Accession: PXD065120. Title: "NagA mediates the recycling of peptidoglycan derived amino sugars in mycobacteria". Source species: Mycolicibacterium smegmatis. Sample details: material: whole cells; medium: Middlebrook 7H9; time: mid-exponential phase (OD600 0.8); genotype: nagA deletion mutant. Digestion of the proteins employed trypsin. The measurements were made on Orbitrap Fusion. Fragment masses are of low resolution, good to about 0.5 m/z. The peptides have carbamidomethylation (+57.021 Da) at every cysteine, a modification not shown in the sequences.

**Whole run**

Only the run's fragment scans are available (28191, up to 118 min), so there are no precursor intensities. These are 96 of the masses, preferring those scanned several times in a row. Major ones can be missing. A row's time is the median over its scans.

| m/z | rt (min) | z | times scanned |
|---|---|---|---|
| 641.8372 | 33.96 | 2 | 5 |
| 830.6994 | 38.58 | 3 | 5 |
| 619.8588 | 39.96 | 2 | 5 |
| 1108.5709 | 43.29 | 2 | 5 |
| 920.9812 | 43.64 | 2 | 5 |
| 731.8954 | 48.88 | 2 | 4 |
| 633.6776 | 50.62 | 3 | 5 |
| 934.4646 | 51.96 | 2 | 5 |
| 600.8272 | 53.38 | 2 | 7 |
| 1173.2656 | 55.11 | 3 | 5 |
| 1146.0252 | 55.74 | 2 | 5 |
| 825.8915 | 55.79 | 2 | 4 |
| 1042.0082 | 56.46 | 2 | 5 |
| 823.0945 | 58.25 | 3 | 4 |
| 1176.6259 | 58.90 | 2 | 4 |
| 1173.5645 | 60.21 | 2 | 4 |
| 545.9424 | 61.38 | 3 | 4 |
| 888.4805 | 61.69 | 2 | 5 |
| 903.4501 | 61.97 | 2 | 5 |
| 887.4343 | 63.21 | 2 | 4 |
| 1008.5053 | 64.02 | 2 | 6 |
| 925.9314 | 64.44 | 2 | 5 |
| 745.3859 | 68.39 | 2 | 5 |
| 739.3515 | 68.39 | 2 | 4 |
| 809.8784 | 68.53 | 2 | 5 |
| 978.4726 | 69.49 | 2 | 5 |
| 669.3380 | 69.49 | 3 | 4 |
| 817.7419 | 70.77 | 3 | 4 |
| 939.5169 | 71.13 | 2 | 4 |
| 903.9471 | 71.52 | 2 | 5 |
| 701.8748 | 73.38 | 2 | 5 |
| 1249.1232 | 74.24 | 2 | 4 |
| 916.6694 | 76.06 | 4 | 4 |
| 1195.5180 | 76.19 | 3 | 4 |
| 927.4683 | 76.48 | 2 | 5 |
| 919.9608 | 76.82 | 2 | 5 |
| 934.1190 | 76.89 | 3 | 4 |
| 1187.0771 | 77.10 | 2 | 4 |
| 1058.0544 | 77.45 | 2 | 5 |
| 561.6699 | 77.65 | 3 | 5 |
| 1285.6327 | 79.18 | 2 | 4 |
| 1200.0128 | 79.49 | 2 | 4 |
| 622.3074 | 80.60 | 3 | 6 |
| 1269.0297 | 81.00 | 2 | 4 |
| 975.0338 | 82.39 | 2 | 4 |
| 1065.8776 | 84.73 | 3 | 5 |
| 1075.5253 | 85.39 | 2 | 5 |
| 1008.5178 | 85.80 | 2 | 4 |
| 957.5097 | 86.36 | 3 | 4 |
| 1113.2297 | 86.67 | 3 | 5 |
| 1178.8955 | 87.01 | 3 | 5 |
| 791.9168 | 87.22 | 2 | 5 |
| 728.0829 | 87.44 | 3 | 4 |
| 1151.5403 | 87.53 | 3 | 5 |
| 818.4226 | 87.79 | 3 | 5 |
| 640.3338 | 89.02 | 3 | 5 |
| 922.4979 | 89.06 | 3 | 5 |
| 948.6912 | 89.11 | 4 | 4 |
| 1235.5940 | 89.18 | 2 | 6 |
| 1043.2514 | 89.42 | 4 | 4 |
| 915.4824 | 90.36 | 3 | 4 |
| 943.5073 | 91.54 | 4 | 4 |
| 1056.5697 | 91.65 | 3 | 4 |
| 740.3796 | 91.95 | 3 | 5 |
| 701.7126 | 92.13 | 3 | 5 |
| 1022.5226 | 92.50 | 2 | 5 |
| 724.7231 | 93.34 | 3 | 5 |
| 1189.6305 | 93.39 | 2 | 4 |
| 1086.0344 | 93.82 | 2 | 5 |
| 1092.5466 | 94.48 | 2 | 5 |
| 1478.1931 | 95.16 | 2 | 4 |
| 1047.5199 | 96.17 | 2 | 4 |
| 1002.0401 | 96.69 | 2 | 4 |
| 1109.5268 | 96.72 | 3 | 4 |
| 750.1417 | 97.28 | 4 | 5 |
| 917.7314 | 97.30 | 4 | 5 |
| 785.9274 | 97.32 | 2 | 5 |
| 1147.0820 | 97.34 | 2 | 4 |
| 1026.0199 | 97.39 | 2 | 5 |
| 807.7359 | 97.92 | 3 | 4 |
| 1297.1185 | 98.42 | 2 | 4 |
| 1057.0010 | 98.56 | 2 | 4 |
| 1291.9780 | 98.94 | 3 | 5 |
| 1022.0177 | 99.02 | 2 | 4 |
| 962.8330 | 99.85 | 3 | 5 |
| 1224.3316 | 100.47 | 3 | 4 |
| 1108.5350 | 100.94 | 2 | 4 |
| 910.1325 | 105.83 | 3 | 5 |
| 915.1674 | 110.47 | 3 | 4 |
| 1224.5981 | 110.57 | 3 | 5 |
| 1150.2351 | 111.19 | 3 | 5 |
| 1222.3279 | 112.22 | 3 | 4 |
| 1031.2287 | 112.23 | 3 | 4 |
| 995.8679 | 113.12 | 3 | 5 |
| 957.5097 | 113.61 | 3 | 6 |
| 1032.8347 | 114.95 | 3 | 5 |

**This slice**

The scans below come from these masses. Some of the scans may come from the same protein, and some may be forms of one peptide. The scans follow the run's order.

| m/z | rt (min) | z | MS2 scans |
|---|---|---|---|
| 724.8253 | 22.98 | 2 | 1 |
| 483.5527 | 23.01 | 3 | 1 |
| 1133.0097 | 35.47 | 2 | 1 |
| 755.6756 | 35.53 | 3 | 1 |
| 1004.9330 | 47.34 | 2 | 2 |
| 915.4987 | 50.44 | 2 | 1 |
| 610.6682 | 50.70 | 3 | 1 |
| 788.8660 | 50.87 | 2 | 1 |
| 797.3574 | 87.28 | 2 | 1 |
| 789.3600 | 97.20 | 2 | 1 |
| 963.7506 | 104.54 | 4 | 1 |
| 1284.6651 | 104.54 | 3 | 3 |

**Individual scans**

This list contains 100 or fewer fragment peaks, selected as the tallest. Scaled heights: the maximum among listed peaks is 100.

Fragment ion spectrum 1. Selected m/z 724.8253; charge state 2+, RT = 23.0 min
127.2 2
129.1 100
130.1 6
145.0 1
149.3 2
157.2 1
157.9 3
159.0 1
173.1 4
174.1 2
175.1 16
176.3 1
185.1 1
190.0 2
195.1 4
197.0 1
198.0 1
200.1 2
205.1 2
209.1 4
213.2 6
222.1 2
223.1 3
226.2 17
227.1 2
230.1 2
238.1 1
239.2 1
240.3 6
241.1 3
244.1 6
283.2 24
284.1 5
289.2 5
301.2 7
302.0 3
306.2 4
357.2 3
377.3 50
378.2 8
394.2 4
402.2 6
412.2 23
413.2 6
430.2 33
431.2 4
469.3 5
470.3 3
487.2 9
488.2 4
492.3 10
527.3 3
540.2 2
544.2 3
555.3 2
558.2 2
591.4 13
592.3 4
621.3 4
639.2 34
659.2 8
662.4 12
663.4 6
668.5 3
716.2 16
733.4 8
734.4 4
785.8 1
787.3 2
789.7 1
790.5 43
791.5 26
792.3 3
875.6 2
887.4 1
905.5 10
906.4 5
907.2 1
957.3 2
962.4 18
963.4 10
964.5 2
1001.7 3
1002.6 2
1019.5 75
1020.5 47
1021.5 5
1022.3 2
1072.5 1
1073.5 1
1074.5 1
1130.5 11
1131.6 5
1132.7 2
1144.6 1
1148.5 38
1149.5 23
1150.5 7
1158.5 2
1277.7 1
Peptide call: GDKEGGDGAAVDAMR
Est. probability: 0.99
From: Fructose-1,6-bisphosphatase (glpX, I7FJN7)
Peak assignments: 173.1 is b2; 175.1 is y1; 283.2 is b3-H2O; 289.2 is y2-NH3; 301.2 is b3; 306.2 is y2; 377.3 is y3; 378.2 is y3 iso1; 402.2 is a4; 412.2 is b4-H2O; 430.2 is b4; 431.2 is b4 iso1; 469.3 is b5-H2O; 487.2 is b5; 488.2 is b5 iso1; 492.3 is y4; 527.3 is b6-NH3; 544.2 is b6; 591.4 is y5; 592.3 is y5 iso1; 639.2 is y13(2+); 659.2 is b7; 662.4 is y6; 663.4 is y6 iso1; 733.4 is y7; 734.4 is y7 iso1; 790.5 is y8; 791.5 is y8 iso1; 905.5 is y9; 906.4 is y9 iso1; 957.3 is b11; 962.4 is y10; 963.4 is y10 iso1; 1019.5 is y11; 1020.5 is y11 iso1; 1072.5 is b12; 1073.5 is b12 iso1; 1130.5 is y12-H2O; 1131.6 is y12-H2O iso1; 1148.5 is y12; 1149.5 is y12 iso1

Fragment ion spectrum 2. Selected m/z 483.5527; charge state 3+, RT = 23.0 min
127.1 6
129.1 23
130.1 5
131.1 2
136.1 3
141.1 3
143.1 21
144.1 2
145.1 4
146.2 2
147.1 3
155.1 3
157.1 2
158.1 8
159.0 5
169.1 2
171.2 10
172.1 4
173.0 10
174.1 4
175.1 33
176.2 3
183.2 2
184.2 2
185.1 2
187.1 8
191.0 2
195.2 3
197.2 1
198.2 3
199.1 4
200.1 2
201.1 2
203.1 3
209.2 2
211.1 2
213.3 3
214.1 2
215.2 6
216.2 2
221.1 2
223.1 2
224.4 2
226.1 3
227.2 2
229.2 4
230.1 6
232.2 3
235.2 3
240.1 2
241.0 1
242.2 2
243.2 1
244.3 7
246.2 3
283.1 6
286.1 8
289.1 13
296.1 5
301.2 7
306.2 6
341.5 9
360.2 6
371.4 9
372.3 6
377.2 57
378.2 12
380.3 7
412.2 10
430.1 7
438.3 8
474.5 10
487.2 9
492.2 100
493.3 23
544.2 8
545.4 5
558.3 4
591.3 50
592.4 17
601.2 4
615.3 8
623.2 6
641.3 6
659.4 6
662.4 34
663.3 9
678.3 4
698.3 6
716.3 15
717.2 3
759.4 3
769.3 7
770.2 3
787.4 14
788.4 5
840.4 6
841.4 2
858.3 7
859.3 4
Same neutral mass as scan 1, at another charge and at about the same time. Shared peaks include scan 1's b6, b7, y1, y2, y3, y4, y5 and y6.
Peptide call: GDKEGGDGAAVDAMR
Est. probability: 0.99
From: Fructose-1,6-bisphosphatase (glpX, I7FJN7)
Peak assignments: 145.1 is a2; 157.1 is y1-H2O; 158.1 is y1-NH3; 173.0 is b2; 175.1 is y1; 289.1 is y2-NH3; 301.2 is b3; 306.2 is y2; 360.2 is y3-NH3; 377.2 is y3; 378.2 is y3 iso1; 412.2 is b4-H2O; 487.2 is b5; 492.2 is y4; 493.3 is y4 iso1; 544.2 is b6; 591.3 is y5; 592.4 is y5 iso1; 641.3 is b7-H2O; 659.4 is b7; 662.4 is y6; 663.3 is y6 iso1; 698.3 is b8-H2O; 716.3 is b8; 717.2 is b8 iso1; 787.4 is b9; 788.4 is b9 iso1; 858.3 is b10; 859.3 is b10 iso1

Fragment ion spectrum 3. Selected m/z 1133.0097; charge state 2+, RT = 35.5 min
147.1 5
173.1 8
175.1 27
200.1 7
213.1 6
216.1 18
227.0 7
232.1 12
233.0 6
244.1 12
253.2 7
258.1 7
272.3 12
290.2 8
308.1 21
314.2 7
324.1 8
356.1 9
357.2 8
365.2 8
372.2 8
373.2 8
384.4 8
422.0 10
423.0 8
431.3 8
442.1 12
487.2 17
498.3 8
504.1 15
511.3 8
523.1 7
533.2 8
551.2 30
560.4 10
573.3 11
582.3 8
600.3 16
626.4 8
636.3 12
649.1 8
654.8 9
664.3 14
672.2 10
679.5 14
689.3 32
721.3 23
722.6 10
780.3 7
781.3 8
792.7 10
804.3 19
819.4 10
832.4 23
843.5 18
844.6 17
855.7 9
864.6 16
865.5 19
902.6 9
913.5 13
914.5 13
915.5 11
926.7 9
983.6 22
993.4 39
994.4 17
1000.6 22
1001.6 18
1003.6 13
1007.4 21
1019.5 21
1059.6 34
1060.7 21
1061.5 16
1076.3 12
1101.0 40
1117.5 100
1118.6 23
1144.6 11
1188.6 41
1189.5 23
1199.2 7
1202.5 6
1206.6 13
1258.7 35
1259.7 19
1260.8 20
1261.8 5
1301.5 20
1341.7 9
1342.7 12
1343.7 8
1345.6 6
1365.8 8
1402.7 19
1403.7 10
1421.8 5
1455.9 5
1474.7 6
Peptide call: CM[Oxidation]GGEIQATLAPTDDEERQK
Est. probability: 0.99
From: Fructose-1,6-bisphosphatase (glpX, I7FJN7)
Peak assignments: 147.1 is y1; 258.1 is y2-NH3; 308.1 is b2; 365.2 is b3; 422.0 is b4; 431.3 is y3; 523.1 is a5; 533.2 is b5-H2O; 551.2 is b5; 560.4 is y4; 636.3 is a6; 664.3 is b6; 689.3 is y5; 804.3 is y6; 1117.5 is y9; 1118.6 is y9 iso1; 1188.6 is y10; 1189.5 is y10 iso1; 1301.5 is y11; 1402.7 is y12; 1403.7 is y12 iso1

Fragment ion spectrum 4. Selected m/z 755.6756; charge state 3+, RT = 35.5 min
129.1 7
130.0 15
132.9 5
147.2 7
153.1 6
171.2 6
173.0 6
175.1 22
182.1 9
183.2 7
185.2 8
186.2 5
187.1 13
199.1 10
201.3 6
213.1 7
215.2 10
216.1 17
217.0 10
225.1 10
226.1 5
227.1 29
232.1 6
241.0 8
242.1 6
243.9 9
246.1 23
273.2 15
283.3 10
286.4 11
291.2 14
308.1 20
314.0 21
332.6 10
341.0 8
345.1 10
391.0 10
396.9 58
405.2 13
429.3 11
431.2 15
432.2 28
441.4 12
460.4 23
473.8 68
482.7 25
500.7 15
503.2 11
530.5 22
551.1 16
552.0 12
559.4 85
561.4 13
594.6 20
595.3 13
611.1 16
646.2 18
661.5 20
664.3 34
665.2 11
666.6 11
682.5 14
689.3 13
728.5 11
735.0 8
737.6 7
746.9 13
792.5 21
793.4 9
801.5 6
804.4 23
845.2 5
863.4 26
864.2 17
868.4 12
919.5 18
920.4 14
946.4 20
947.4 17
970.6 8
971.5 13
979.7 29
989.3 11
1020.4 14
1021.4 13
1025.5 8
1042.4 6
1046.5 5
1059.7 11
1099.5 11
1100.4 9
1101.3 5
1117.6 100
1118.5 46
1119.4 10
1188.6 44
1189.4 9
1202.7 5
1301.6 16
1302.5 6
Same neutral mass as scan 3, at another charge and at about the same time. Shared peaks include scan 3's b6, y1, y3, y5, y6, y9, y10 and y11.
Peptide call: CM[Oxidation]GGEIQATLAPTDDEERQK
Est. probability: 0.99
From: Fructose-1,6-bisphosphatase (glpX, I7FJN7)
Peak assignments: 129.1 is y1-H2O; 147.2 is y1; 308.1 is b2; 396.9 is y10(3+) or b7(2+); 431.2 is y3; 460.4 is y7(2+); 530.5 is b10-H2O(2+); 559.4 is y9(2+); 646.2 is b6-H2O; 664.3 is b6; 665.2 is b6 iso1; 689.3 is y5; 737.6 is y13(2+); 792.5 is b7 or y14-H2O(2+); 801.5 is y14(2+); 804.4 is y6; 863.4 is b8; 864.2 is b8 iso1; 919.5 is y7; 979.7 is y18(2+); 1020.4 is y8; 1099.5 is y9-H2O; 1100.4 is y9-H2O iso1; 1117.6 is y9; 1118.5 is y9 iso1; 1188.6 is y10; 1189.4 is y10 iso1; 1301.6 is y11; 1302.5 is y11 iso1

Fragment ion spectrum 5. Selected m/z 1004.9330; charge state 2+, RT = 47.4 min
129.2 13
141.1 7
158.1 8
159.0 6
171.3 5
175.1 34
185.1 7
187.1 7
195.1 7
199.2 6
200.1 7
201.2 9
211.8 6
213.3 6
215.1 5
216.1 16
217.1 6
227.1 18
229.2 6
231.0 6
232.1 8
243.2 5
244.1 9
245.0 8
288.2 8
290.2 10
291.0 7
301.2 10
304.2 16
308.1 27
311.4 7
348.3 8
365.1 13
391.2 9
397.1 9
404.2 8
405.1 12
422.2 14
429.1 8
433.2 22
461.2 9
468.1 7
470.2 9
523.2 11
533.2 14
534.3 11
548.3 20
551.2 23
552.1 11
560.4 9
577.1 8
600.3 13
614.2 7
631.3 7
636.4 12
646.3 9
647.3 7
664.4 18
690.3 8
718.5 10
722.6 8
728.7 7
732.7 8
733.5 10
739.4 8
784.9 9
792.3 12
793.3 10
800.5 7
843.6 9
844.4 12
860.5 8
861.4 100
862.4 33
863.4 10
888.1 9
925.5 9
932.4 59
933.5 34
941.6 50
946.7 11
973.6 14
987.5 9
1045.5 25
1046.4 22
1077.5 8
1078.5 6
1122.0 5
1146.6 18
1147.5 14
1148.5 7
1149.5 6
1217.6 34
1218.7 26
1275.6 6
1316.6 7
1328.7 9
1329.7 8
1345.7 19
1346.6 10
Compared with scan 3, the neutral mass is about 256.15 Da lighter. Shared peaks include that scan's b2, b3, b4 and b5. Moved by the same mass: that scan's y3 to 175.1 (y1 here), y4 to 304.2 (y2 here), y5 to 433.2 (y3 here), y6 to 548.3 (y4 here), y9 to 861.4 (y7 here).
Peptide call: CM[Oxidation]GGEIQATLAPTDDEER
Est. probability: 0.99
From: Fructose-1,6-bisphosphatase (glpX, I7FJN7)
Peak assignments: 158.1 is y1-NH3; 175.1 is y1; 290.2 is b2-H2O; 304.2 is y2; 308.1 is b2; 365.1 is b3; 404.2 is b4-H2O; 422.2 is b4; 433.2 is y3; 523.2 is a5; 533.2 is b5-H2O; 548.3 is y4; 551.2 is b5; 552.1 is b5 iso1; 636.4 is a6; 646.3 is b6-H2O or y5-NH3; 664.4 is b6 or y12-H2O(2+); 792.3 is b7; 844.4 is y7-NH3; 861.4 is y7; 862.4 is y7 iso1; 863.4 is b8; 932.4 is y8; 933.5 is y8 iso1; 1045.5 is y9; 1077.5 is b10; 1078.5 is b10 iso1; 1146.6 is y10; 1147.5 is y10 iso1; 1148.5 is b11; 1149.5 is b11 iso1; 1217.6 is y11; 1218.7 is y11 iso1; 1328.7 is b13-H2O or y12-NH3; 1345.7 is y12

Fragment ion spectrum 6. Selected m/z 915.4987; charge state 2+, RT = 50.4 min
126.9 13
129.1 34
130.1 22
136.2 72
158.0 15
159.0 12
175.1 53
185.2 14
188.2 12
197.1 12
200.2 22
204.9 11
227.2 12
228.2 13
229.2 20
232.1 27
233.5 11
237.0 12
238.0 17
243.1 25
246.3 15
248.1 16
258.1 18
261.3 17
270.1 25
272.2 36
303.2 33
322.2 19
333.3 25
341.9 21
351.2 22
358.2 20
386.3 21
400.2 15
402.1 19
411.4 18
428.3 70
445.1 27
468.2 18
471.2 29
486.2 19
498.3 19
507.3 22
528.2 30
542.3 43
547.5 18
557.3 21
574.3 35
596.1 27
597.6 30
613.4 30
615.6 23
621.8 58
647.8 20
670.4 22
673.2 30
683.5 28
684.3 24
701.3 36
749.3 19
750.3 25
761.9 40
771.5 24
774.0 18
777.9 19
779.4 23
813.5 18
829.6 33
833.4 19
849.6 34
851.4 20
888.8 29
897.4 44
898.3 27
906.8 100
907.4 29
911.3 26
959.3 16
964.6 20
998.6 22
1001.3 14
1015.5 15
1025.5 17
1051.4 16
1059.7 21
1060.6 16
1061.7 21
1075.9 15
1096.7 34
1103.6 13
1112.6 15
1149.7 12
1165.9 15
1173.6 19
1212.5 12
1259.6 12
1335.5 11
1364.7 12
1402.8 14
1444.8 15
Peptide call: KASVSDITVCILDRPR
Est. probability: 0.99
From: Fructose-1,6-bisphosphatase (glpX, I7FJN7)
Peak assignments: 175.1 is y1; 200.2 is b2; 270.1 is b3-NH3; 272.2 is y2; 358.2 is a4; 386.3 is b4; 428.3 is y3; 621.8 is y10(2+); 683.5 is b7-H2O; 701.3 is b7; 851.4 is y15(2+); 906.8 is precursor-H2O(2+); 1061.7 is b10; 1112.6 is y9-NH3; 1402.8 is b13; 1444.8 is y12

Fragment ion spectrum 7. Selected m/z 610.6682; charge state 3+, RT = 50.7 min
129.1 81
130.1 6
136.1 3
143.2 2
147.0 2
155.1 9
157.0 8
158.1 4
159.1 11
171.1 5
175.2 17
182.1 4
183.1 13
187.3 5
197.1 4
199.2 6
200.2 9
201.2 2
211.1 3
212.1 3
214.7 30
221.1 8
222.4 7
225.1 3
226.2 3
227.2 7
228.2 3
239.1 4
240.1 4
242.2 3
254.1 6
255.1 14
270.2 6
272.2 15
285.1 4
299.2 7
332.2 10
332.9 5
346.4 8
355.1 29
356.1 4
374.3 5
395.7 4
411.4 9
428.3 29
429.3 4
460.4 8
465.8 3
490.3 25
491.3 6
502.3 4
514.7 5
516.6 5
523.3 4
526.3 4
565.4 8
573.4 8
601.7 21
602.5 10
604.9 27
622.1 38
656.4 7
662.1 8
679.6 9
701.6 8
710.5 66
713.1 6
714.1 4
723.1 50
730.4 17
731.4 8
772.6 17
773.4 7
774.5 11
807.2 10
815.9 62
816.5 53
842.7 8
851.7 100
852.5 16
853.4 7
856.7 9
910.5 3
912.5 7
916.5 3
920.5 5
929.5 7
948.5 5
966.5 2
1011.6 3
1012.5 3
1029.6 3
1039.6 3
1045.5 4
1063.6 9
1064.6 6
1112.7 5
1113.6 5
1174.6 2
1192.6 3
Same neutral mass as scan 6, at another charge and at about the same time. Shared peaks include scan 6's b2, y1, y2, y3, y10(2+) and y15(2+).
Peptide call: KASVSDITVCILDRPR
Est. probability: 0.99
From: Fructose-1,6-bisphosphatase (glpX, I7FJN7)
Peak assignments: 175.2 is y1; 182.1 is b2-H2O; 183.1 is b2-NH3; 200.2 is b2; 214.7 is y3(2+); 255.1 is y2-NH3; 270.2 is b3-NH3; 272.2 is y2; 411.4 is y3-NH3; 428.3 is y3; 429.3 is y3 iso1; 565.4 is y9(2+); 604.9 is precursor-H2O(3+); 622.1 is y10(2+); 656.4 is y5; 679.6 is y11(2+); 723.1 is y12(2+); 772.6 is y13(2+); 815.9 is y14(2+); 842.7 is y15-H2O(2+); 851.7 is y15(2+); 929.5 is y7; 1174.6 is b11

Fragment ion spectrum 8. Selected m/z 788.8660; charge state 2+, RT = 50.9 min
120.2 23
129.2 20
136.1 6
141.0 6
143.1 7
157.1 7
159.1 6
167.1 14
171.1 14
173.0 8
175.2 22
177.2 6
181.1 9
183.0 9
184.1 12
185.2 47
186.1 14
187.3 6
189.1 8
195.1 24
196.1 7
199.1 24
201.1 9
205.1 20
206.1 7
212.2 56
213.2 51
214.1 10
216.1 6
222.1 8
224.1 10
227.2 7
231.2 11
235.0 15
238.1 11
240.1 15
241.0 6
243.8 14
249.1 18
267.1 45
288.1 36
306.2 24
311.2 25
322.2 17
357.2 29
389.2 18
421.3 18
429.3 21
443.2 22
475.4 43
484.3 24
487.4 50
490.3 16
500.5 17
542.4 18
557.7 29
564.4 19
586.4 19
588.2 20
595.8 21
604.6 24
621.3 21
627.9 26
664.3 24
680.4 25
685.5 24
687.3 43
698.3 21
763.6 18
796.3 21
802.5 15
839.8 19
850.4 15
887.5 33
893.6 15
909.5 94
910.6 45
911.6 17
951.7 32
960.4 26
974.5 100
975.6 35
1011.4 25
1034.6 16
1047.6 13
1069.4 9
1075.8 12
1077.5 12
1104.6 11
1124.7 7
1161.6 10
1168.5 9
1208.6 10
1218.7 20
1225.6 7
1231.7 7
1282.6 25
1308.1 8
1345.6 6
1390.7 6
Peptide call: FFGGGCTTQSIVM[Oxidation]R
Est. probability: 0.90
From: Fructose-1,6-bisphosphatase (glpX, I7FJN7)
Peak assignments: 157.1 is y1-H2O; 175.2 is y1; 267.1 is a2; 322.2 is y2; 421.3 is y3; 621.3 is y5; 850.4 is y7; 951.7 is y8; 1168.5 is y10; 1208.6 is y11-NH3; 1225.6 is y11; 1282.6 is y12

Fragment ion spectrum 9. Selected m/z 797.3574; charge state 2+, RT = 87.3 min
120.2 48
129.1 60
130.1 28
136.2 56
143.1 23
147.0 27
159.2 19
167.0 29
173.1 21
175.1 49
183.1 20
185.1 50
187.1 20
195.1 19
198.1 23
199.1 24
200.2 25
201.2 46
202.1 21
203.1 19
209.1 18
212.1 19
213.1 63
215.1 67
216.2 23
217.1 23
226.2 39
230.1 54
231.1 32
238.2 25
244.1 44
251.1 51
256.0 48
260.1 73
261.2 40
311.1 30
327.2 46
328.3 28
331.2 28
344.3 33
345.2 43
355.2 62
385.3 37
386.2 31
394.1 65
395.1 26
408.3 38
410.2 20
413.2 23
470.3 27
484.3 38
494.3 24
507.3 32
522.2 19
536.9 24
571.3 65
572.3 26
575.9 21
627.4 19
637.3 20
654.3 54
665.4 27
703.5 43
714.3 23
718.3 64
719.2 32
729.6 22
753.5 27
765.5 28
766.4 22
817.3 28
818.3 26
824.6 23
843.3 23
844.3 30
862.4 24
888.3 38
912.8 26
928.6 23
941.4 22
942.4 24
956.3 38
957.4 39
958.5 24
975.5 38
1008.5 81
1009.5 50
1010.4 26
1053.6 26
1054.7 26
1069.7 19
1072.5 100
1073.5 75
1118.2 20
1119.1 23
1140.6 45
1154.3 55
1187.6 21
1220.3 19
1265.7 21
Peptide call: GAMFDPSAVFYM[Oxidation]NK
Est. probability: 0.99
From: Fructose-1,6-bisphosphatase (glpX, I7FJN7)
Peak assignments: 120.2 is immonium F; 129.1 is b2; 136.2 is immonium Y; 147.0 is y1; 260.1 is b3; 261.2 is y2; 408.3 is y3; 494.3 is a5; 522.2 is b5; 536.9 is y9(2+); 571.3 is y4; 572.3 is y4 iso1; 718.3 is y5; 719.2 is y5 iso1; 817.3 is y6; 888.3 is y7; 975.5 is y8; 1072.5 is y9; 1073.5 is y9 iso1; 1187.6 is y10

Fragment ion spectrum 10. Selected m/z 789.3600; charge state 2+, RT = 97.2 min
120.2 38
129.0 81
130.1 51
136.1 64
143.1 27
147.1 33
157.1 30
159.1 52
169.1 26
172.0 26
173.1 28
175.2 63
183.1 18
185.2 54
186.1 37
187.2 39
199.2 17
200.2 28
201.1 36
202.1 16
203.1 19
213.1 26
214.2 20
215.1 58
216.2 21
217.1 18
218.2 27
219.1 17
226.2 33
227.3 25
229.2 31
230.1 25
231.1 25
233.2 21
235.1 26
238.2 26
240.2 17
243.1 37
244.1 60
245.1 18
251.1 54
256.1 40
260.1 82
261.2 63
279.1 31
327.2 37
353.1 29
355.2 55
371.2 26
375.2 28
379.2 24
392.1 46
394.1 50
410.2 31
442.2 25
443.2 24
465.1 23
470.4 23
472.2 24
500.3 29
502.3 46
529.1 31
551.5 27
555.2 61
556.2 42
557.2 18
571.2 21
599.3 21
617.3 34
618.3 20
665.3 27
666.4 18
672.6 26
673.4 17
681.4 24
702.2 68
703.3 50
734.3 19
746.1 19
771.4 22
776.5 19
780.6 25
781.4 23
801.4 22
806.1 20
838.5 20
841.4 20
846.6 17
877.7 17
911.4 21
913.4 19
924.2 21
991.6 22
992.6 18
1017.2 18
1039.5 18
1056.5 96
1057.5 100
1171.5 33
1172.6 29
Against scan 9, the neutral mass is about 15.99 Da lighter. Shared peaks include scan 9's b2, b3 and y1. Moved by the same mass: that scan's y3 to 392.1, y4 to 555.2, y5 to 702.2, y6 to 801.4, y9 to 1056.5.
Peptide call: GAMFDPSAVFYMNK
Est. probability: 0.99
From: Fructose-1,6-bisphosphatase (glpX, I7FJN7)
Peak assignments: 120.2 is immonium F; 129.0 is b2; 136.1 is immonium Y; 147.1 is y1; 243.1 is y2-H2O; 260.1 is b3; 375.2 is y3-NH3; 392.1 is y3; 555.2 is y4; 702.2 is y5; 780.6 is precursor-H2O(2+); 801.4 is y6; 1056.5 is y9; 1171.5 is y10; 1172.6 is y10 iso1

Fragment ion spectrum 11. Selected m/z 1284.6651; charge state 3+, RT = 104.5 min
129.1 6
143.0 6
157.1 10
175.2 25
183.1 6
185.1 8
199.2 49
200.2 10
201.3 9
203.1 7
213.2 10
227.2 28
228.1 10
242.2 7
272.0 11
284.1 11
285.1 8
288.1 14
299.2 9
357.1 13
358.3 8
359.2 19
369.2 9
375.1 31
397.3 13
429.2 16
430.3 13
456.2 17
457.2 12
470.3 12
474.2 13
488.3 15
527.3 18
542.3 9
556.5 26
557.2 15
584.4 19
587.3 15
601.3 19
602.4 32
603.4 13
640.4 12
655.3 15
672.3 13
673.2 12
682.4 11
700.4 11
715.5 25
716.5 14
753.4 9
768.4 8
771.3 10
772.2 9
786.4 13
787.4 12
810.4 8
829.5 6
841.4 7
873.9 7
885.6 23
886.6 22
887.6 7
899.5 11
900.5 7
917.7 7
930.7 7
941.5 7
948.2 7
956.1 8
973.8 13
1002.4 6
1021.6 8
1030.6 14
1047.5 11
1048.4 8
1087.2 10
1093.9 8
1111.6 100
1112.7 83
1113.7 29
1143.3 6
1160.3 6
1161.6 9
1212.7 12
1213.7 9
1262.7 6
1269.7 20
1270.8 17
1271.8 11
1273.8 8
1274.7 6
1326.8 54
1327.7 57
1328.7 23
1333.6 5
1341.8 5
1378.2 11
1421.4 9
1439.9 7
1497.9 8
Peptide call: LISDGDVAGAISACRPDSGTDLLAGIGGTPEGIITAAAIR
Est. probability: 0.98
From: Fructose-1,6-bisphosphatase (glpX, I7FJN7)
Peak assignments: 157.1 is y1-H2O; 175.2 is y1; 199.2 is a2; 227.2 is b2; 288.1 is y2; 359.2 is y3; 429.2 is b4; 430.3 is y4; 556.5 is y11(2+); 584.4 is y6-H2O; 601.3 is b6; 602.4 is y6; 603.4 is y6 iso1; 682.4 is b7-H2O; 700.4 is b7; 715.5 is y7; 716.5 is y7 iso1; 753.4 is b8-H2O; 771.3 is b8; 885.6 is y9; 899.5 is b10; 900.5 is b10 iso1; 1111.6 is y11; 1112.7 is y11 iso1; 1143.3 is b23(2+); 1212.7 is y12; 1213.7 is y12 iso1; 1269.7 is y13; 1270.8 is y13 iso1; 1326.8 is y14; 1341.8 is y27(2+); 1439.9 is y15

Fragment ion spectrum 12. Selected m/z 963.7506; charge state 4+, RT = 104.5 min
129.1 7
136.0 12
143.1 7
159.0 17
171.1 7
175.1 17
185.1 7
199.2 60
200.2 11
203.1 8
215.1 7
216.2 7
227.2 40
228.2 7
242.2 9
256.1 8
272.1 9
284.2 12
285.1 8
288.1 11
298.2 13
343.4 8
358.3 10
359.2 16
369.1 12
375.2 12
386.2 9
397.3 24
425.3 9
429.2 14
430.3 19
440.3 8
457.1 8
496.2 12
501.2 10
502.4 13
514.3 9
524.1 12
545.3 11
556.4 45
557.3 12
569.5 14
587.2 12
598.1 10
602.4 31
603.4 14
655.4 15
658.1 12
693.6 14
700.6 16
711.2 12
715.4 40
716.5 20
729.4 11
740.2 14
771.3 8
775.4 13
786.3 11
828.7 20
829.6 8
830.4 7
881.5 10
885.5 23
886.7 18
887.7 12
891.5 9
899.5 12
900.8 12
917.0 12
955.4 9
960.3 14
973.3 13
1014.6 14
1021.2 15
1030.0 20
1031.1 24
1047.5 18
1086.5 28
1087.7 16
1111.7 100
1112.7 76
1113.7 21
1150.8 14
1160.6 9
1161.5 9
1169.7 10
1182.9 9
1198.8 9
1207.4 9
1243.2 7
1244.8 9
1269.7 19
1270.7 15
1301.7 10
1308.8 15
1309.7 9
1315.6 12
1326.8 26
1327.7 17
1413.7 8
The same neutral mass as scan 11, at another charge and at about the same time. Recurring here: that scan's y4, y6, y7, y9, y11, y11(2+), y13 and y14.
Peptide call: LISDGDVAGAISACRPDSGTDLLAGIGGTPEGIITAAAIR
Est. probability: 0.99
From: Fructose-1,6-bisphosphatase (glpX, I7FJN7)
Peak assignments: 175.1 is y1; 199.2 is a2; 227.2 is b2; 288.1 is y2; 358.3 is y7(2+); 359.2 is y3; 429.2 is b4; 430.3 is y4; 501.2 is y5; 556.4 is y11(2+); 602.4 is y6; 603.4 is y6 iso1; 715.4 is y7; 716.5 is y7 iso1; 881.5 is b10-H2O; 885.5 is y9; 899.5 is b10; 955.4 is y20(2+); 1014.6 is y10; 1021.2 is b21-H2O(2+); 1030.0 is b21(2+); 1086.5 is b22(2+); 1111.7 is y11; 1112.7 is y11 iso1; 1169.7 is b24-H2O(2+); 1207.4 is b25(2+); 1269.7 is y13; 1270.7 is y13 iso1; 1326.8 is y14; 1327.7 is y14 iso1

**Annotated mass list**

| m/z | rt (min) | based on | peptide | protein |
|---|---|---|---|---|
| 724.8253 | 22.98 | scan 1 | GDKEGGDGAAVDAMR | glpX |
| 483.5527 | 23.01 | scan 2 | GDKEGGDGAAVDAMR | glpX |
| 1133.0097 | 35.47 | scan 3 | CM[Oxidation]GGEIQATLAPTDDEERQK | glpX |
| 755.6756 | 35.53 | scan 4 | CM[Oxidation]GGEIQATLAPTDDEERQK | glpX |
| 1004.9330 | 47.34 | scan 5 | CM[Oxidation]GGEIQATLAPTDDEER | glpX |
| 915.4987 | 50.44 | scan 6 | KASVSDITVCILDRPR | glpX |
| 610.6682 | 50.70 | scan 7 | KASVSDITVCILDRPR | glpX |
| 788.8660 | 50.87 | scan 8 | FFGGGCTTQSIVM[Oxidation]R | glpX |
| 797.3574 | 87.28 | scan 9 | GAMFDPSAVFYM[Oxidation]NK | glpX |
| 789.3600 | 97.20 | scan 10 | GAMFDPSAVFYMNK | glpX |
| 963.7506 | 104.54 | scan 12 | LISDGDVAGAISACRPDSGTDLLAGIGGTPEGIITAAAIR | glpX |
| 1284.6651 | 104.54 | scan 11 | LISDGDVAGAISACRPDSGTDLLAGIGGTPEGIITAAAIR | glpX |

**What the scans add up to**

- Scans 1, 2, 3, 4, 5, 6, 7, 8, 9, 10, 11 and 12: 7 peptides of Fructose-1,6-bisphosphatase (glpX, I7FJN7). These scans cover residues 54-68, 137-150, 179-194, 211-270 and 311-324 of its 361 residues.